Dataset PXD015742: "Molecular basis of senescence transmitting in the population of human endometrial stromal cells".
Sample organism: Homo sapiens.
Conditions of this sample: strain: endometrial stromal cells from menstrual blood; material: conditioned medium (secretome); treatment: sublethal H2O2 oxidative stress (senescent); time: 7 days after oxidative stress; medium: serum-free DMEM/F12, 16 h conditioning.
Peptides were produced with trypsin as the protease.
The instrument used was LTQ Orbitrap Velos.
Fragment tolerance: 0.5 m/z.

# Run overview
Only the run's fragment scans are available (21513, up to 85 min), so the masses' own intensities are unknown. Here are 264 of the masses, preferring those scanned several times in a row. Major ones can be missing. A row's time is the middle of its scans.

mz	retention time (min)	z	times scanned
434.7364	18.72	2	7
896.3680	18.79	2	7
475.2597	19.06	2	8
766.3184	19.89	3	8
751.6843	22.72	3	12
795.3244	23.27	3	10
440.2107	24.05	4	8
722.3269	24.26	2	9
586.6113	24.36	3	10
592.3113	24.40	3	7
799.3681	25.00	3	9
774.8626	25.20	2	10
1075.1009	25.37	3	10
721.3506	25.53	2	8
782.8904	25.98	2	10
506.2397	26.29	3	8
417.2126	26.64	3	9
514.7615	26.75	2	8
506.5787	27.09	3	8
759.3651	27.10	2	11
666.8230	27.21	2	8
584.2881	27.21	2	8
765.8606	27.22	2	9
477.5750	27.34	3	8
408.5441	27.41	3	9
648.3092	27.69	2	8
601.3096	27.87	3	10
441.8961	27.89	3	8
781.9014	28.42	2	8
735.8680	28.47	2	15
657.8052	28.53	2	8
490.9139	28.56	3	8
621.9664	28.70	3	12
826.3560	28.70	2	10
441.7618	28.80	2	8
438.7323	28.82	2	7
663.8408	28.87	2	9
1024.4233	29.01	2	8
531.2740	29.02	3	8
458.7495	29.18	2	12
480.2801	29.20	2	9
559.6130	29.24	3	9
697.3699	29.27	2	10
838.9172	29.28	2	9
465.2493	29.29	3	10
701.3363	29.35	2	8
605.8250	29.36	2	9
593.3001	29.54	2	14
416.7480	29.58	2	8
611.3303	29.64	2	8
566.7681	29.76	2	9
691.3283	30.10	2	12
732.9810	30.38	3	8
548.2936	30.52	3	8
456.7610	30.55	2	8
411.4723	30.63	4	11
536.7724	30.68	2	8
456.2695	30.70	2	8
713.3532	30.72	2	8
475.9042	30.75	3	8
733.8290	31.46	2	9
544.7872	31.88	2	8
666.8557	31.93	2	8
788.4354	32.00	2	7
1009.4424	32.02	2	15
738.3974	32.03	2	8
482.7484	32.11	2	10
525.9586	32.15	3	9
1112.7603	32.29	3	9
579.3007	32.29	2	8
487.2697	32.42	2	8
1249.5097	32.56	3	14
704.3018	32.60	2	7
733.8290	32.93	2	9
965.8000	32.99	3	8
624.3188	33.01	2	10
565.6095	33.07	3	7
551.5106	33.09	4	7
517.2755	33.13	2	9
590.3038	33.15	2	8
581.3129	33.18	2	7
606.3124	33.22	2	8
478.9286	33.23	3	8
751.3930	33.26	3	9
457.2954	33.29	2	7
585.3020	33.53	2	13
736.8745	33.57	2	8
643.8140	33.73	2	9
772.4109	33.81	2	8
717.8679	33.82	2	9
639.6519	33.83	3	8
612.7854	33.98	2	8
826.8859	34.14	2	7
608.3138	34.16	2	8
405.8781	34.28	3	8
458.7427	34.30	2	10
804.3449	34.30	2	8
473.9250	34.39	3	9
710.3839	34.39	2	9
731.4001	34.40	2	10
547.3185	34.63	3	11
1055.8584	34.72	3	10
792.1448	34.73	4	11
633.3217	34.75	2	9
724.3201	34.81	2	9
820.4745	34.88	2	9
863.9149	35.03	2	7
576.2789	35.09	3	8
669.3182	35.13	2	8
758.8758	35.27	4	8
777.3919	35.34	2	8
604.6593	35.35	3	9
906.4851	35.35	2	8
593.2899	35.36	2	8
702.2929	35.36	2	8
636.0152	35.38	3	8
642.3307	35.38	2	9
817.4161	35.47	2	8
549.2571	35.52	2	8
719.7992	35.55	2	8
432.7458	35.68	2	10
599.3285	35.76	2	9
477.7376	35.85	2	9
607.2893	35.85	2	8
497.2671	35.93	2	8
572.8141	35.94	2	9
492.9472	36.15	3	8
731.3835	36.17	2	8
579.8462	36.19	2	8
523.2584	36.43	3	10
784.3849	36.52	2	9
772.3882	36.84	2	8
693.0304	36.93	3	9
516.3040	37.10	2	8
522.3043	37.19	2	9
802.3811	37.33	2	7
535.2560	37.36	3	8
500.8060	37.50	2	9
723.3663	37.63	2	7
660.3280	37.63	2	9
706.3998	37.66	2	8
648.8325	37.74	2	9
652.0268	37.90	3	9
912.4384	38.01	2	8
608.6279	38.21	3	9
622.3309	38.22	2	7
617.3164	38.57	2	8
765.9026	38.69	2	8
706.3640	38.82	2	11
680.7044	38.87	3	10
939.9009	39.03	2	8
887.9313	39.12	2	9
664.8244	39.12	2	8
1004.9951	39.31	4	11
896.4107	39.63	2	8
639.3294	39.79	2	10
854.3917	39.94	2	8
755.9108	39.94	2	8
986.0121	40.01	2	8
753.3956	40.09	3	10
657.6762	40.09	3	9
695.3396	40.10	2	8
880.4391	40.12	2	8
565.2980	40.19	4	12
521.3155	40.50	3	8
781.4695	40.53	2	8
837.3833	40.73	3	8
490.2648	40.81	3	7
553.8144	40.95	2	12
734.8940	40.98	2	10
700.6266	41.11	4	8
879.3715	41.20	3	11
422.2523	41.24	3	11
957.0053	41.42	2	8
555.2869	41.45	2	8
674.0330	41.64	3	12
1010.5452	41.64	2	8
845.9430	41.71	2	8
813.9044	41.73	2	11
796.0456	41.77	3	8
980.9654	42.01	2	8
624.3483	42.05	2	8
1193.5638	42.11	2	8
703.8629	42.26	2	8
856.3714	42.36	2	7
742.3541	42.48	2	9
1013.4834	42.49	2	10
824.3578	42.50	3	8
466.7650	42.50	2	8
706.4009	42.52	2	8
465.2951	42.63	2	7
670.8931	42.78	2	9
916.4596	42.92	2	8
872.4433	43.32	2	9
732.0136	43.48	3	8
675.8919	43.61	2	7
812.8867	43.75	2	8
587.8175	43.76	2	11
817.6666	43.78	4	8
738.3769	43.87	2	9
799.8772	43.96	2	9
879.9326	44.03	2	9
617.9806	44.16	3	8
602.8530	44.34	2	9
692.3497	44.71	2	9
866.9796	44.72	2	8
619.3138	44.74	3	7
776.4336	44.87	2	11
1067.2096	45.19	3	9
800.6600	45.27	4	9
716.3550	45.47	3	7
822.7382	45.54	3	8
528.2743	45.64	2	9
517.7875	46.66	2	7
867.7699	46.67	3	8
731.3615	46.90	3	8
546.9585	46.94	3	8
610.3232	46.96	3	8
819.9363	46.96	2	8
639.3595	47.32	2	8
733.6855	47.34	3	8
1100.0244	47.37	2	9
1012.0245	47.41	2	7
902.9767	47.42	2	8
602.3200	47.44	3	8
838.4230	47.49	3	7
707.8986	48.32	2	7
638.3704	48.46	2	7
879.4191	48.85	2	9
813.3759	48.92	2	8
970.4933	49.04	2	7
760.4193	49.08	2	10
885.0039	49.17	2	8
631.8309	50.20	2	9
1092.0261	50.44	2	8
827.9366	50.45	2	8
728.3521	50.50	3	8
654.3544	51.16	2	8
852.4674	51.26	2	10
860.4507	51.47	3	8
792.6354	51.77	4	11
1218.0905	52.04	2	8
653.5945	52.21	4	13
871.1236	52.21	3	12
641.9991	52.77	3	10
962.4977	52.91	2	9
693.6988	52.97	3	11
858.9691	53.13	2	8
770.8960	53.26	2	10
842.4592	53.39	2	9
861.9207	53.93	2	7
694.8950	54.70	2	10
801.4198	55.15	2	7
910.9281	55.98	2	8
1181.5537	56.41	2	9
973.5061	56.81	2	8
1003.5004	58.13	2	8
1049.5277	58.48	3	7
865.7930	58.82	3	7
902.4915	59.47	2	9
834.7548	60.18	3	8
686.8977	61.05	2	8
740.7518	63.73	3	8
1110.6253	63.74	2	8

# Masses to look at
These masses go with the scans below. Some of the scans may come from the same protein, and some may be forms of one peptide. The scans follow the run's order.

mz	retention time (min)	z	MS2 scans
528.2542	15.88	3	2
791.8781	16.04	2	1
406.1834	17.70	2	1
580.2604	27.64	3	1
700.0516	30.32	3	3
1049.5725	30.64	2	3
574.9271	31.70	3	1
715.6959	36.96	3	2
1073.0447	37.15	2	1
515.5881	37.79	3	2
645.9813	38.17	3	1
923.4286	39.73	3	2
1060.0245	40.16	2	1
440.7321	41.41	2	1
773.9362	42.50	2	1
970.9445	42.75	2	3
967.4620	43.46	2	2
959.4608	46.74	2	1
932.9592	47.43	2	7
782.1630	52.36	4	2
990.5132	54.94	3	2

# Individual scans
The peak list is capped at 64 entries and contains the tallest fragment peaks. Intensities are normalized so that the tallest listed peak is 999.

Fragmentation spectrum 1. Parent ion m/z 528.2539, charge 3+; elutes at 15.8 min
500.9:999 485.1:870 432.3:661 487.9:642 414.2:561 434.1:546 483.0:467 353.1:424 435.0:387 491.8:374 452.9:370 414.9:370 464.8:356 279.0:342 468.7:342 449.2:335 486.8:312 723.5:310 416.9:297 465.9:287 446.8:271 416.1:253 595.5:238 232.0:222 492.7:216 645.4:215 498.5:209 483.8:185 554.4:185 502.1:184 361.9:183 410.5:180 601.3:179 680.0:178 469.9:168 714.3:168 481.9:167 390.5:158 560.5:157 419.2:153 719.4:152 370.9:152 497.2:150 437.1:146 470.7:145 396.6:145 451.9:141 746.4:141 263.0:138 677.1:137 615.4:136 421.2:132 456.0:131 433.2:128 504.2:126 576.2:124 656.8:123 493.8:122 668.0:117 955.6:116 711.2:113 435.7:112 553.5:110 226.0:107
Call: HSEKEPETNVAEGR, probability 99%
Fragment ions: y2 232.0; b7 2+ 419.2; y4 432.3; y4 13C 433.2; y9 2+ 486.8; b10 2+ 576.2; y11 2+ 615.4; y6 645.4; y12 2+ 680.0; y13 2+ 723.5; y7 746.4

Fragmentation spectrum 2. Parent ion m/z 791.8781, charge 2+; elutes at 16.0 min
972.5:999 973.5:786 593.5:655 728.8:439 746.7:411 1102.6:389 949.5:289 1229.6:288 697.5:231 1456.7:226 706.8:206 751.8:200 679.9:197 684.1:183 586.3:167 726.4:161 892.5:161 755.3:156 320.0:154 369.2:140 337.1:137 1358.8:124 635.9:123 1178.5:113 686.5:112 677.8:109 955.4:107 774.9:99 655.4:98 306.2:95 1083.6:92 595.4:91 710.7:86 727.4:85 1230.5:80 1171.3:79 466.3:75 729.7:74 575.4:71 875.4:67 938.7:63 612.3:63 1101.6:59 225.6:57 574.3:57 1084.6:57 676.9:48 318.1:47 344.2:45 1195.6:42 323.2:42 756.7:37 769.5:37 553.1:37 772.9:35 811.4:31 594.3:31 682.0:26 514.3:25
Call: HSEKEPETNVAEGR, probability 99%
Fragment ions: y3-NH3 344.2; y5-NH3 514.3; b5-H2O 593.5; y12 2+ 679.9; y7 746.7; y8 875.4; b8 938.7; y9-NH3 955.4; y9 972.5; y9 13C 973.5; y10-H2O 1083.6; y10 1101.6; y11 1229.6; y11 13C 1230.5; y12 1358.8

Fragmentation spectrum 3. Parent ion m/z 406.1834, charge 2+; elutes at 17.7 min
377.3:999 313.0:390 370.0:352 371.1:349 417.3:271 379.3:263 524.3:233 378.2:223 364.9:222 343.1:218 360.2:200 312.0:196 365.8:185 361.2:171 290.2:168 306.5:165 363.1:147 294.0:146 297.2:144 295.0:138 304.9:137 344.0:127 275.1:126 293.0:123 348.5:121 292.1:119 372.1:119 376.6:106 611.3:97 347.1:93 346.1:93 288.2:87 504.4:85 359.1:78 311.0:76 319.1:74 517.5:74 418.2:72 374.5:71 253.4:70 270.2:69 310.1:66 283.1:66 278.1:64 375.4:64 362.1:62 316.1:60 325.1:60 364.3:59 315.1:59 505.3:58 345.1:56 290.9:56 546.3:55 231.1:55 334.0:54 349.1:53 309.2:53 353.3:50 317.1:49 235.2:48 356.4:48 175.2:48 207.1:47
Call: EASFSDR, probability 99%
Fragment ions: y1 175.2; b3-H2O 270.2; b3 288.2; y2 290.2; y5 2+ 306.5; y3-NH3 360.2; y3 377.3; y3 13C 378.2; b4-H2O 417.3; b4-H2O 13C 418.2; y4 524.3; y5 611.3

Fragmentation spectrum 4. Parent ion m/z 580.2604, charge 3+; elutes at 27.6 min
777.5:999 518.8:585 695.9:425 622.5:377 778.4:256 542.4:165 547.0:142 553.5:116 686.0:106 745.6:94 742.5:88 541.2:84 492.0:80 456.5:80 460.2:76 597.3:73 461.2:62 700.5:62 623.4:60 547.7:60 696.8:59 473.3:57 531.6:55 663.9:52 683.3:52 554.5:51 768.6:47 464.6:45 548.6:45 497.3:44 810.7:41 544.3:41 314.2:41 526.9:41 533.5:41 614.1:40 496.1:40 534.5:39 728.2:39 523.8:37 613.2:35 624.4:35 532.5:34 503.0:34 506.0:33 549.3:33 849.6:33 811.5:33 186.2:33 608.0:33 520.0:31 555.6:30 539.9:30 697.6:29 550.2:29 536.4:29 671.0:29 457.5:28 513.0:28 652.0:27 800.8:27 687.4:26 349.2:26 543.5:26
Call: GQYM(+15.99)C(+57.02)TASNLHGLDR, probability 99%
Fragment ions: b2 186.2; b3 349.2; y4 460.2; y9 2+ 492.0; b4 496.1; y13 3+ 518.8; y10 2+ 542.4; y5 597.3; y11 2+ 622.5; y12 2+ 695.9; y13 2+ 777.5

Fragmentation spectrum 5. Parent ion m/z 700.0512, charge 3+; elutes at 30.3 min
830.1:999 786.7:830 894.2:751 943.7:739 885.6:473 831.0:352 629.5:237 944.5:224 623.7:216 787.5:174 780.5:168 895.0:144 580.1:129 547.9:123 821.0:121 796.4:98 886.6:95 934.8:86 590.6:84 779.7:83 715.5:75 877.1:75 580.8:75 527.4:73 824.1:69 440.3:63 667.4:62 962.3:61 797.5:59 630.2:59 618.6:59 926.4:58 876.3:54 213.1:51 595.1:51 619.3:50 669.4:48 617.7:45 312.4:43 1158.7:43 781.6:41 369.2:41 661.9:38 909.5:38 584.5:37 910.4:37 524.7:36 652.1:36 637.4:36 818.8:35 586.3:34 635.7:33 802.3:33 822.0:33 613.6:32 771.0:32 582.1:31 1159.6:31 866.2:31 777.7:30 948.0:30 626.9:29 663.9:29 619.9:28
Call: VLVQSPSTQPAEKDTVTIGK, probability 90%
Fragment ions: b2 213.1; b3 312.4; b4 440.3; b5 527.4; y11 2+ 580.1; y17-H2O 3+ 590.6; y6 618.6; b12 2+ 619.3; y18-H2O 3+ or y18-NH3 3+ 623.7; y18 3+ 629.5; y15 2+ 786.7; y16-H2O 2+ 821.0; y16 2+ 830.1; y17 2+ 894.2; y18-H2O 2+ or y18-NH3 2+ 934.8; y18 2+ 943.7; b18 2+ 948.0; y11 1158.7; y11 13C 1159.6

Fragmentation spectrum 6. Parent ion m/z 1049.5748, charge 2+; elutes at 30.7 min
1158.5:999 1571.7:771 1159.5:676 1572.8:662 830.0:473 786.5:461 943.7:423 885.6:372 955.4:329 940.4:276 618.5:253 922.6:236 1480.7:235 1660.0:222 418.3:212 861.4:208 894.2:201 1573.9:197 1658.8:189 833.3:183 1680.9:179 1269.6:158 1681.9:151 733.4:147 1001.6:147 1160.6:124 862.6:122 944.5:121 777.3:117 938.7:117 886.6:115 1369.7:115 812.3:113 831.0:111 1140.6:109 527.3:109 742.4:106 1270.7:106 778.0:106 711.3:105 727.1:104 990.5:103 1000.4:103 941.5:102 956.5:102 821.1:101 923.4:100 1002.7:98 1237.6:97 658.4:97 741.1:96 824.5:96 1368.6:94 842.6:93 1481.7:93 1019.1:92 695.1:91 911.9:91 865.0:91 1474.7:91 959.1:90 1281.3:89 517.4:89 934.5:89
The same neutral mass as scan 5, in a different charge state and at about the same time. The peaks in common include scan 5's b5, y6, y11, y15 2+, y16 2+, y17 2+ and y18 2+.
Call: VLVQSPSTQPAEKDTVTIGK, probability 99%
Fragment ions: y4 418.3; y5 517.4; b5 527.3; y6 618.5; b7 711.3; y7 733.4; b14 2+ 741.1; y15 2+ 786.5; b8 812.3; y16 2+ 830.0; y8 861.4; y8 13C 862.6; y17 2+ 894.2; b9-H2O 922.6; b9 940.4; b9 13C 941.5; y18 2+ 943.7; y9 990.5; y11-H2O 1140.6; y11 1158.5; y11 13C 1159.5; b12 1237.6; y12-NH3 1269.6; y12-NH3 13C 1270.7; y13-H2O 1369.7; y14 1474.7; b14 1480.7; b14 13C 1481.7; y15 1571.7; y15 13C 1572.8; y16 1658.8; y16 13C 1660.0; b16 1680.9; b16 13C 1681.9

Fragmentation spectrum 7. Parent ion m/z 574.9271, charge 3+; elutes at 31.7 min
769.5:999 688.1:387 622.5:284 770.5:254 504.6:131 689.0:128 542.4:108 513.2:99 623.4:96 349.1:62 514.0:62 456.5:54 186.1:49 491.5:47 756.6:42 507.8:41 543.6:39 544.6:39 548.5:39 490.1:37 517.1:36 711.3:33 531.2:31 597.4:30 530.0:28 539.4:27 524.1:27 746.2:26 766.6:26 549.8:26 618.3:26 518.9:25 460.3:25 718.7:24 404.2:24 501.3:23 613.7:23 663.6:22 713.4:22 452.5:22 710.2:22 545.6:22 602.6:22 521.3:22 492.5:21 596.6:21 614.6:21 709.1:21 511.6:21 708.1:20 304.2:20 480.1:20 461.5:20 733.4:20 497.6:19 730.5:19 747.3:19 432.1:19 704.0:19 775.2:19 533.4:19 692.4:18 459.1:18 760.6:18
Compared with scan 4, the neutral mass is about 16.00 Da lighter. Recurring here: that scan's b2, b3, y4, y5, y10 2+ and y11 2+. Shifted by that mass, divided by the ion's charge: that scan's y12 2+ to 688.1, y13 2+ to 769.5, y13 3+ to 513.2.
Call: GQYMC(+57.02)TASNLHGLDR, probability 99%
Fragment ions: b2 186.1; b3 349.1; y4 460.3; y13 3+ 513.2; y10 2+ 542.4; y5 597.4; y11 2+ 622.5; y12 2+ 688.1; y6 710.2; y13 2+ 769.5

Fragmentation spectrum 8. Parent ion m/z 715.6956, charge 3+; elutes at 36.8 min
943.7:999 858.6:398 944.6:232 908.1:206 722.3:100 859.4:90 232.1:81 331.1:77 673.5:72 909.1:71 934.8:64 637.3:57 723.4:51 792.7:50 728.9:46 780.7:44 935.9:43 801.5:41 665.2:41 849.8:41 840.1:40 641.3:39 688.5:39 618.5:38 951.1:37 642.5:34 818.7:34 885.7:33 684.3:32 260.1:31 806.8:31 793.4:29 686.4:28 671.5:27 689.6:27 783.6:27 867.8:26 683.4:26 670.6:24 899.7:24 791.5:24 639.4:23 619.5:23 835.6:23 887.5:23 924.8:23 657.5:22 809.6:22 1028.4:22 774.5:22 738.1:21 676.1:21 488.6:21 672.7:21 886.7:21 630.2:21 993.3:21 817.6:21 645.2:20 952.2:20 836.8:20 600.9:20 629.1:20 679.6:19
Call: C(+57.02)VAVNQQGADHFTVGITVTK, probability 99%
Fragment ions: a2 232.1; b2 260.1; b3 331.1; y6 618.5; y13 2+ 673.5; y16 2+ 858.6; y17 2+ 908.1; y18 2+ 943.7

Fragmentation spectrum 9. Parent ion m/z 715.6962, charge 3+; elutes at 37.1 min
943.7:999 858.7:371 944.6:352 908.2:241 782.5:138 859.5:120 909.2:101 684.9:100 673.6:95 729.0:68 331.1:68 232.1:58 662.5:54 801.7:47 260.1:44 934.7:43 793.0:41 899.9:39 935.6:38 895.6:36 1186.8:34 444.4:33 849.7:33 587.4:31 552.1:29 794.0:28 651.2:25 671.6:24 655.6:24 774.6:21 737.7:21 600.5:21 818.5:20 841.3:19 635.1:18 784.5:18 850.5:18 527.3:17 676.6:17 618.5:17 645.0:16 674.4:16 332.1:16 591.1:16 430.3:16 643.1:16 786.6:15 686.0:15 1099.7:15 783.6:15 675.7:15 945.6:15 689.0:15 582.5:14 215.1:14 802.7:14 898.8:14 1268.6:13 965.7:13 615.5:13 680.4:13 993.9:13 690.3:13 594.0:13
The same precursor as scan 8 and at about the same time. Recurring here: scan 8's b2, b3, y13 2+, y16 2+, y17 2+ and y18 2+.
Call: C(+57.02)VAVNQQGADHFTVGITVTK, probability 99%
Fragment ions: a2 232.1; b2 260.1; b3 331.1; y10 2+ 552.1; y19 3+ 662.5; y13 2+ 673.6; y14 2+ 737.7; b7-H2O 782.5; b7-H2O 13C 783.6; y15 2+ 801.7; y16 2+ 858.7; b17 2+ 899.9; y17 2+ 908.2; y18-H2O 2+ 934.7; y18 2+ 943.7

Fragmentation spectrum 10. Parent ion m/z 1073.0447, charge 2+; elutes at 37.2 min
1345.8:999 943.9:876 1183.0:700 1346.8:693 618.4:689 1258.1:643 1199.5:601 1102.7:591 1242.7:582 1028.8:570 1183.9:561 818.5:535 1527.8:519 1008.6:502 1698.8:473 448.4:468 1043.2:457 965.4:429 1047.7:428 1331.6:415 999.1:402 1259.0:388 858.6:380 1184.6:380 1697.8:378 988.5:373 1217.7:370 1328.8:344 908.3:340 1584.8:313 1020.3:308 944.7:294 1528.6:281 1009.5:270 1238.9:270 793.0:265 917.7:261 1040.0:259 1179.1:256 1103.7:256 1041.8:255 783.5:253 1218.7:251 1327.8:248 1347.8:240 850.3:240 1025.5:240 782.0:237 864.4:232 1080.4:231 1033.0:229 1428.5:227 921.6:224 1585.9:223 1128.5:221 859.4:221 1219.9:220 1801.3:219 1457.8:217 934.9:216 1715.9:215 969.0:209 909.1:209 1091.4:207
The same neutral mass as scan 8, at another charge and at about the same time. The peaks in common include scan 8's y6, y16 2+ and y17 2+.
Call: C(+57.02)VAVNQQGADHFTVGITVTK, probability 99%
Fragment ions: y4 448.4; y6 618.4; b7-NH3 783.5; y8 818.5; y16 2+ 858.6; y17 2+ 908.3; b10-H2O 1025.5; y10 1102.7; y10 13C 1103.7; y11 1217.7; y11 13C 1218.7; y13-H2O or b12 1327.8; y13 1345.8; y13 13C 1346.8; b13 1428.5; b14 1527.8; b14 13C 1528.6; b15 1584.8; b15 13C 1585.9; b16 1697.8; y16 1715.9

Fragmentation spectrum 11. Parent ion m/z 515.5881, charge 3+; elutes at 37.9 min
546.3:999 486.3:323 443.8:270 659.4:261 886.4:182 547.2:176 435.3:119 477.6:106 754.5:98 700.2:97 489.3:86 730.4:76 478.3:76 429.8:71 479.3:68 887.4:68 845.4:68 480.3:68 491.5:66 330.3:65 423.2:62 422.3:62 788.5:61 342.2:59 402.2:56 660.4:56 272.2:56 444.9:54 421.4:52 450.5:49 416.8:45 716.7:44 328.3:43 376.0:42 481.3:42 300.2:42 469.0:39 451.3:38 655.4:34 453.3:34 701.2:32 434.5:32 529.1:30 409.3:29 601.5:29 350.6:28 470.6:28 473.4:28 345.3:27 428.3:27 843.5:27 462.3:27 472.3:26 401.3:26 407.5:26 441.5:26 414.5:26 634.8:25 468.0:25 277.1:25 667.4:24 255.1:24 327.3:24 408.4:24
Call: VGHDYQWIGLNDK, probability 90%
Fragment ions: b4 409.3; y7 2+ 423.2; b7 2+ 443.8; y4 489.3; y5 546.3; y5 13C 547.2; y6 659.4; y6 13C 660.4; b12 2+ or b6 700.2; y7 845.4; b7 886.4; b7 13C 887.4

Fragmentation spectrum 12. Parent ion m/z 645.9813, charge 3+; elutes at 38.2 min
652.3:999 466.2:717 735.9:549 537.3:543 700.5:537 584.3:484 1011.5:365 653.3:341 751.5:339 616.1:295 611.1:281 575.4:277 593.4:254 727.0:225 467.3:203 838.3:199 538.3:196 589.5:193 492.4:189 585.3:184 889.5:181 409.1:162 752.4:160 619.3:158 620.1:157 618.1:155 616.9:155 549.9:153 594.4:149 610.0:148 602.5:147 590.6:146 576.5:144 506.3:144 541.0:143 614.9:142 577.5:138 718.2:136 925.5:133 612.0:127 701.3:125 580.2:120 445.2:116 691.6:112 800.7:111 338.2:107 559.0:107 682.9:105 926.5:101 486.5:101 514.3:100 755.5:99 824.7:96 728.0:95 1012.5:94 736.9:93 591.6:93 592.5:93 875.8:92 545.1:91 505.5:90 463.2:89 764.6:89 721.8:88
Call: ADGM(+15.99)LHISGLSSVDAGAYR, probability 99%
Fragment ions: y2 338.2; y3 409.1; y9 2+ 463.2; y4 466.2; y4 13C 467.3; b10 2+ 506.3; y5 537.3; y5 13C 538.3; b11 2+ 549.9; b12-H2O 2+ or y17 3+ 584.3; b12 2+ 593.4; y6 652.3; y6 13C 653.3; b14 2+ 700.5; b15 2+ 735.9; y7 751.5; y7 13C 752.4; b16 2+ or y15-H2O 2+ 764.6; y8 838.3; b10 1011.5; b10 13C 1012.5

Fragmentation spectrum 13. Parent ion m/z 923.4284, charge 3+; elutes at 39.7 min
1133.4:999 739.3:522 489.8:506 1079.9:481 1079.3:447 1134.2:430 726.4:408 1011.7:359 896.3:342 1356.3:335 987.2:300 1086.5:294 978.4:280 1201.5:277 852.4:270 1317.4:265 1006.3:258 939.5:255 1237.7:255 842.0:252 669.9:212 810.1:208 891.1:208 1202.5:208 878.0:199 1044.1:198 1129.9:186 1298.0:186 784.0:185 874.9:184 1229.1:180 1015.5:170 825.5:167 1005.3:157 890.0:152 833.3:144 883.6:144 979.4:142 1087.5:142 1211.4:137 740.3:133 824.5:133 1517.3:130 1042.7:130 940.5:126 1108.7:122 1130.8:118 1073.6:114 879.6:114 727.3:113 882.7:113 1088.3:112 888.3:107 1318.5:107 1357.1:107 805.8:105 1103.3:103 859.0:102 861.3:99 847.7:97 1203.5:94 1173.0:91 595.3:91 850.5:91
Call: FM(+15.99)EENEGHIVDIHDFSLGSSPHVR, probability 99%
Fragment ions: y5 595.3; y12 2+ 669.9; y13 2+ 726.4; y7 739.3; y7 13C 740.3; y14 2+ 784.0; b14 2+ 842.0; y8 852.4; y16 2+ 890.0; y9 939.5; y9 13C 940.5; y18 2+ 987.2; b17-H2O 2+ 1006.3; b17 2+ 1015.5; b18 2+ 1044.1; y10 1086.5; b9 1103.3; y20 2+ 1108.7; y21 2+ 1173.0; y11 1201.5; y22 2+ 1237.7; b23 2+ 1298.0; b11 1317.4; b11 13C 1318.5

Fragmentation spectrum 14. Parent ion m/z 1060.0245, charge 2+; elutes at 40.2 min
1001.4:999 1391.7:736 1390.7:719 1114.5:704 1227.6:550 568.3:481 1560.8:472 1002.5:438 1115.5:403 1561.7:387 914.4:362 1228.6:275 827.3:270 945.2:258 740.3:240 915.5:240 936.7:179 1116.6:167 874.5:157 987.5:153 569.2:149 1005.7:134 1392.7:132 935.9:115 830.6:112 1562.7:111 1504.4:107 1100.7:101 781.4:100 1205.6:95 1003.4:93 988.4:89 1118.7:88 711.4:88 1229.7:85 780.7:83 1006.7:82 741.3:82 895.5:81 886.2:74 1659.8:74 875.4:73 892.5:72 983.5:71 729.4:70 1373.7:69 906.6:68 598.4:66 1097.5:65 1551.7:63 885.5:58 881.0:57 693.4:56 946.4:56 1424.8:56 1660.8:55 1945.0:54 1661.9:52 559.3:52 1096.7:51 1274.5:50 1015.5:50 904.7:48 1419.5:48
Call: TETQVGIYILSSSGDGAQHR, probability 99%
Fragment ions: b5 559.3; y5 568.3; y5 13C 569.2; b6-H2O 598.4; b7-H2O 711.4; b7 729.4; y7 740.3; y7 13C 741.3; y15 2+ 780.7; y8 827.3; y16 2+ 830.6; b8-H2O 874.5; y17-H2O 2+ 885.5; b8 892.5; y9 914.4; y9 13C 915.5; y18 2+ 945.2; y10-H2O 983.5; b9-H2O 987.5; y10 1001.4; y10 13C 1002.5; b9 1005.7; b9 13C 1006.7; y11-NH3 1097.5; b10-H2O 1100.7; y11 1114.5; y11 13C 1115.5; b10 1118.7; b11 1205.6; y12 1227.6; y12 13C 1228.6; b12-H2O 1274.5; y13-NH3 1373.7; y13 1390.7; y13 13C 1391.7; b15 1551.7; y15 1560.8; y15 13C 1561.7; y16 1659.8; y16 13C 1660.8; b19 1945.0

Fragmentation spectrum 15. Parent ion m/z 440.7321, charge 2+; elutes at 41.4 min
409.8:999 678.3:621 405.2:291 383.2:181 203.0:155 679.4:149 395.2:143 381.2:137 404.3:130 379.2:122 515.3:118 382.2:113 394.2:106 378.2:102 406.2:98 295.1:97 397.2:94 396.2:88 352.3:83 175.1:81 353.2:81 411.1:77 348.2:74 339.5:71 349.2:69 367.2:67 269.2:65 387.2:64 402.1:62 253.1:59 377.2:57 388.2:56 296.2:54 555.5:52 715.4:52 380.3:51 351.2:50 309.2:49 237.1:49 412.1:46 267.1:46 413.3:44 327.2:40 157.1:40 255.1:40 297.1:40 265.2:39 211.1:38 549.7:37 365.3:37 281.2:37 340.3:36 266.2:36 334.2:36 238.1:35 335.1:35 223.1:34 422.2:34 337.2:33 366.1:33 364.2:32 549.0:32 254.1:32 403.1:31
Call: TTYIHVF, probability 99%
Fragment ions: a2 175.1; b2 203.0; y2 265.2; b3-H2O 348.2; y3 402.1; y4 515.3; y5 678.3; y5 13C 679.4; b6 715.4

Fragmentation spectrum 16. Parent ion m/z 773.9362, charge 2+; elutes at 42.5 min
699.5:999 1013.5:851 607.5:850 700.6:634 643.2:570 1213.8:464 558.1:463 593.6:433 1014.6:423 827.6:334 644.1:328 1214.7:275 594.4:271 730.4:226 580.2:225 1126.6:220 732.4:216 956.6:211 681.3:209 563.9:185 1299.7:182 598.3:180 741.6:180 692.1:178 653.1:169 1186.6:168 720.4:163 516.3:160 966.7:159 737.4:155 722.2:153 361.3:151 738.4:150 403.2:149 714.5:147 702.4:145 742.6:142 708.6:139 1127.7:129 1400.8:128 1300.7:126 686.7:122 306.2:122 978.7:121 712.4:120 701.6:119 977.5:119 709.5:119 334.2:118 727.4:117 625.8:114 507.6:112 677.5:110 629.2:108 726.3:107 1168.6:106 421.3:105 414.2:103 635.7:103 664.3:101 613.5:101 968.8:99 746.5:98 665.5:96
Call: FWSLGEKPQILTK, probability 99%
Fragment ions: a2 306.2; b2 334.2; y3 361.3; b3-H2O 403.2; y7 2+ 414.2; b3 421.3; b4-H2O 516.3; y10 2+ 563.9; y11 2+ 607.5; y6 699.5; b6-H2O 702.4; b6 720.4; y7 827.6; y8 956.6; y9 1013.5; y9 13C 1014.6; y10 1126.6; y10 13C 1127.7; b10-H2O 1168.6; b10 1186.6; y11 1213.8; y11 13C 1214.7; b11 1299.7; b11 13C 1300.7; b12 1400.8

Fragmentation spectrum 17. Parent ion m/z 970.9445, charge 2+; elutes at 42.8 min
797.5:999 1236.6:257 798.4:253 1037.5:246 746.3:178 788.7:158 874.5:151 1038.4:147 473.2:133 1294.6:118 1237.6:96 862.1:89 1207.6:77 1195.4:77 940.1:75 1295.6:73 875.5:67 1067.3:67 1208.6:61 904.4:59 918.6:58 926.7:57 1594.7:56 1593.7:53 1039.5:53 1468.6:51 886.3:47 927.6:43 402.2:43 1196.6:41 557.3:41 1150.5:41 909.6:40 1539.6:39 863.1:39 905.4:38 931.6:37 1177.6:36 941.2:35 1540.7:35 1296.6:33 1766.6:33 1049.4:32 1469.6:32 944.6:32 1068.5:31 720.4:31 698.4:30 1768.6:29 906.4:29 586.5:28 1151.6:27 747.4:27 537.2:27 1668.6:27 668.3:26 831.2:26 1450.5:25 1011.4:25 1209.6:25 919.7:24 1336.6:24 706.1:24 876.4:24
Call: SMEPSDSGLYQC(+57.02)IAQVR, probability 99%
Fragment ions: y3 402.2; y4 473.2; y5 586.5; a7 706.1; y6 746.3; y6 13C 747.4; y14 2+ 797.5; y15 2+ 862.1; y7 874.5; y7 13C 875.5; b9-H2O 886.3; b9 904.4; b9 13C 905.4; y8 1037.5; y8 13C 1038.4; b10-H2O 1049.4; b10 1067.3; y9 1150.5; y9 13C 1151.6; b11-H2O 1177.6; b11 1195.4; b11 13C 1196.6; y10 1207.6; y10 13C 1208.6; y11 1294.6; y11 13C 1295.6; b13-H2O 1450.5; b13 1468.6; b13 13C 1469.6; b14 1539.6; b14 13C 1540.7; y14 1593.7; y14 13C 1594.7; b16 1766.6

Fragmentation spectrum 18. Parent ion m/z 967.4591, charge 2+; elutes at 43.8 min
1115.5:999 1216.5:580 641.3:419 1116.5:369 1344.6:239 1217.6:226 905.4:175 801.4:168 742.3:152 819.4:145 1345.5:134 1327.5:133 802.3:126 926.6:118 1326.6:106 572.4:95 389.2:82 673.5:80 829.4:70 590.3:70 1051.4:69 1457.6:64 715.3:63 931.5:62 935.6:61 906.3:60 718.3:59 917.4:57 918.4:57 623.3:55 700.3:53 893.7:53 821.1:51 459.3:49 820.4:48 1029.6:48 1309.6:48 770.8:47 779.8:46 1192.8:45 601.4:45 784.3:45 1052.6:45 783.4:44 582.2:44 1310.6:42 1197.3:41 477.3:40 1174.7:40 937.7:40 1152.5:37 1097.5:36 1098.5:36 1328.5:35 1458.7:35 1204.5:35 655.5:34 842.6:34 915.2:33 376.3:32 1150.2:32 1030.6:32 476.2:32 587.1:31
Call: FEVTLQTPLYC(+57.02)SM(+15.99)NSK, probability 99%
Fragment ions: b3 376.3; b4-H2O 459.3; b5-H2O 572.4; y5 582.2; b5 590.3; b6-H2O 700.3; b6 718.3; y6 742.3; b7-H2O 801.4; b7 819.4; b7 13C 820.4; y14 2+ 829.4; y7 905.4; y7 13C 906.3; b9 1029.6; b9 13C 1030.6; y9-H2O 1097.5; y9 1115.5; y9 13C 1116.5; b10-H2O 1174.7; y10 1216.5; y10 13C 1217.6; y11-H2O 1326.6; y11-NH3 1327.5; y11-NH3 13C 1328.5; y11 1344.6; y11 13C 1345.5; y12 1457.6; y12 13C 1458.7

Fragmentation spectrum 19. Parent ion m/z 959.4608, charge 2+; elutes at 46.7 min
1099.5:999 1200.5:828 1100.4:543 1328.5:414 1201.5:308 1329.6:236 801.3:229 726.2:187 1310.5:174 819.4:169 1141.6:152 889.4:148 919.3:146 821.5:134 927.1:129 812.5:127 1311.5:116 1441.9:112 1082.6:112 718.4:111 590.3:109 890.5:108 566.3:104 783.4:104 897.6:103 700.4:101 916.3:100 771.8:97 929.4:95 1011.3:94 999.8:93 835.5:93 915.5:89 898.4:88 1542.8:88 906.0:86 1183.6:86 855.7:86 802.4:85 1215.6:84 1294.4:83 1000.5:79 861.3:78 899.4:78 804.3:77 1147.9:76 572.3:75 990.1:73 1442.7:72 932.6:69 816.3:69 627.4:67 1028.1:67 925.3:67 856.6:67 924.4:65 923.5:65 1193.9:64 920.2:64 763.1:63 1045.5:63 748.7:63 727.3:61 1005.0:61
Compared with scan 18, this peptide measures about 16.00 Da lighter. The peaks in common include scan 18's b5, b6 and b7. Moved by the same mass: that scan's y5 to 566.3, y6 to 726.2, y7 to 889.4, y9 to 1099.5, y10 to 1200.5.
Call: FEVTLQTPLYC(+57.02)SMNSK, probability 99%
Fragment ions: y5 566.3; b5-H2O 572.3; b5 590.3; b6-H2O 700.4; b6 718.4; y6 726.2; y6 13C 727.3; b7-H2O 801.3; b7 819.4; y14 2+ 821.5; y7 889.4; y7 13C 890.5; y9 1099.5; y9 13C 1100.4; y10 1200.5; y10 13C 1201.5; y11 1328.5; y11 13C 1329.6; y13 1542.8

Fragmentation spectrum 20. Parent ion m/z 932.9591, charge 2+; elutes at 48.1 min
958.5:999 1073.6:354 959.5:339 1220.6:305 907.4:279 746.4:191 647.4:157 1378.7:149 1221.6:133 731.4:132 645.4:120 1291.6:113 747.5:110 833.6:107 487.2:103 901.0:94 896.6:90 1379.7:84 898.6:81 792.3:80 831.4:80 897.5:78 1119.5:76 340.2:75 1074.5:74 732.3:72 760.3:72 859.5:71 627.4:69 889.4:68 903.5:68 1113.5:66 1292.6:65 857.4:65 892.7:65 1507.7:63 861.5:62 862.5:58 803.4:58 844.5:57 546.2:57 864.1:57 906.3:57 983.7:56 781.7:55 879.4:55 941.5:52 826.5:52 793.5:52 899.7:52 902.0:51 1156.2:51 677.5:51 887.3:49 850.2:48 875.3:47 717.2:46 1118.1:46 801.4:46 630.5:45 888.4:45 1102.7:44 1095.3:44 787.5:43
Call: FPLESAFDPDVGTNSLR, probability 99%
Fragment ions: b3-H2O 340.2; b4 487.2; a5 546.2; b6-H2O 627.4; b6 645.4; y6 647.4; y7 746.4; y7 13C 747.5; b7 792.3; b7 13C 793.5; y8-NH3 844.5; y16 2+ 859.5; y8 861.5; a8 879.4; b8-H2O 889.4; b8 907.4; y9-NH3 941.5; y9 958.5; y9 13C 959.5; y10 1073.6; y10 13C 1074.5; b10 1119.5; y11 1220.6; y11 13C 1221.6; y12 1291.6; y12 13C 1292.6; y13 1378.7; y13 13C 1379.7; y14 1507.7

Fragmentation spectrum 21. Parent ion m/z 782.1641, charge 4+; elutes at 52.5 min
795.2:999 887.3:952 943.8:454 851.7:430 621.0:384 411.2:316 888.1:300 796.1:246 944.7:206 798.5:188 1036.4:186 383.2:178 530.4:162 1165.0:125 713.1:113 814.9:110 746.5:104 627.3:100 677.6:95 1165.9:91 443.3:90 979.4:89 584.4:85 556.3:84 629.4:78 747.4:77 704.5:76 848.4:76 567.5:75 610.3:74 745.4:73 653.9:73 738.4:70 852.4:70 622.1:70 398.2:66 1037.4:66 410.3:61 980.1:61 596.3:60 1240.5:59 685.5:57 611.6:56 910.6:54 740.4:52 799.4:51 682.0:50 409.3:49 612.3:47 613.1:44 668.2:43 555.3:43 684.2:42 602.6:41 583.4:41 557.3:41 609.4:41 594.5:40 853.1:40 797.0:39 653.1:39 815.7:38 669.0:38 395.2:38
Call: NPGESVTLPC(+57.02)NALAIPEAHLSWILPNRR, probability 90%
Fragment ions: b4 398.2; a6 556.3; b6 584.4; b12 2+ 621.0; b14 2+ 713.1; y12 2+ 746.5; y13 2+ 795.2; b8 798.5; b8 13C 799.4; y21 3+ 814.9; y14 2+ 851.7; y15 2+ 887.3; y16 2+ 943.8; y17 2+ 979.4; y18 2+ 1036.4; y20 2+ 1165.0; b12 1240.5

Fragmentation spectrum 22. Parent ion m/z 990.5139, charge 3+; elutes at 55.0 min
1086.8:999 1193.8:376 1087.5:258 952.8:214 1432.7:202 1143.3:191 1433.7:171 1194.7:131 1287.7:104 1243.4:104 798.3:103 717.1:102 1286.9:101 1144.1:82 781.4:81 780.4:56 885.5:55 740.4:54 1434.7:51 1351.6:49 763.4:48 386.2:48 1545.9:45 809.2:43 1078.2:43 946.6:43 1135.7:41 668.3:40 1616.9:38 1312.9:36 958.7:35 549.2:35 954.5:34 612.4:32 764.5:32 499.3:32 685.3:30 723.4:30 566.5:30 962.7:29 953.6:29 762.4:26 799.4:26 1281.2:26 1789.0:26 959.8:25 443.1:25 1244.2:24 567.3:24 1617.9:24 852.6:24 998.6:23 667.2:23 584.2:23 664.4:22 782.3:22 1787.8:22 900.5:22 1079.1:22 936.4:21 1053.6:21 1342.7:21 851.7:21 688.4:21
Call: NPGESVTLPC(+57.02)NALAIPEAHLSWILPNR, probability 99%
Fragment ions: y3 386.2; y4 499.3; b6 584.2; y5 612.4; b7-H2O 667.2; b7 685.3; y12 2+ 717.1; y6-NH3 or b8-NH3 781.4; b8 or y6 798.3; y7 885.5; y26 3+ 952.8; y8 998.6; y19 2+ or b21 2+ 1086.8; y9 1135.7; y20 2+ 1143.3; y21 2+ 1193.8; y22 2+ 1243.4; y23 2+ 1286.9; y12 1432.7; y12 13C 1433.7; y13 1545.9; y14 1616.9; y14 13C 1617.9

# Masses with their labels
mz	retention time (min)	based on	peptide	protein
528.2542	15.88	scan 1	HSEKEPETNVAEGR	MXRA5
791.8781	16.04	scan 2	HSEKEPETNVAEGR	MXRA5
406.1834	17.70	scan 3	EASFSDR	MXRA5
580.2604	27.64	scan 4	GQYM(+15.99)C(+57.02)TASNLHGLDR	MXRA5
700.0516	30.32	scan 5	VLVQSPSTQPAEKDTVTIGK	MXRA5
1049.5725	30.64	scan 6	VLVQSPSTQPAEKDTVTIGK	MXRA5
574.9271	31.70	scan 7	GQYMC(+57.02)TASNLHGLDR	MXRA5
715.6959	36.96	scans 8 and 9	C(+57.02)VAVNQQGADHFTVGITVTK	MXRA5
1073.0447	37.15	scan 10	C(+57.02)VAVNQQGADHFTVGITVTK	MXRA5
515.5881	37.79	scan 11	VGHDYQWIGLNDK	VCAN
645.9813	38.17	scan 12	ADGM(+15.99)LHISGLSSVDAGAYR	MXRA5
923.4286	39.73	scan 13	FM(+15.99)EENEGHIVDIHDFSLGSSPHVR	CD109
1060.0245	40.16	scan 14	TETQVGIYILSSSGDGAQHR	PRSS23
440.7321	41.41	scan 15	TTYIHVF	MXRA5
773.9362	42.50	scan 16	FWSLGEKPQILTK	MXRA5
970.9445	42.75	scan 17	SMEPSDSGLYQC(+57.02)IAQVR	MXRA5
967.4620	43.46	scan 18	FEVTLQTPLYC(+57.02)SM(+15.99)NSK	CD109
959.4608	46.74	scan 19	FEVTLQTPLYC(+57.02)SMNSK	CD109
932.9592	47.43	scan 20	FPLESAFDPDVGTNSLR	PCDH10
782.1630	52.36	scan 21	NPGESVTLPC(+57.02)NALAIPEAHLSWILPNRR	MXRA5
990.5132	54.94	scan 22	NPGESVTLPC(+57.02)NALAIPEAHLSWILPNR	MXRA5

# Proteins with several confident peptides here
- Scans 1, 2, 3, 4, 5, 6, 7, 8, 9, 10, 12, 15, 16, 17, 21 and 22: 11 peptides of Matrix-remodeling-associated protein 5 (MXRA5, Q9NR99). These scans cover residues 544-560, 570-617, 651-670, 749-762, 1846-1858, 1924-1938, 2014-2020, 2597-2615 and 2822-2828 of its 2828 residues.
- Scans 13, 18 and 19: 2 peptides of CD109 antigen (CD109, Q6YHK3). These scans cover residues 229-244 and 664-687 of its 1445 residues.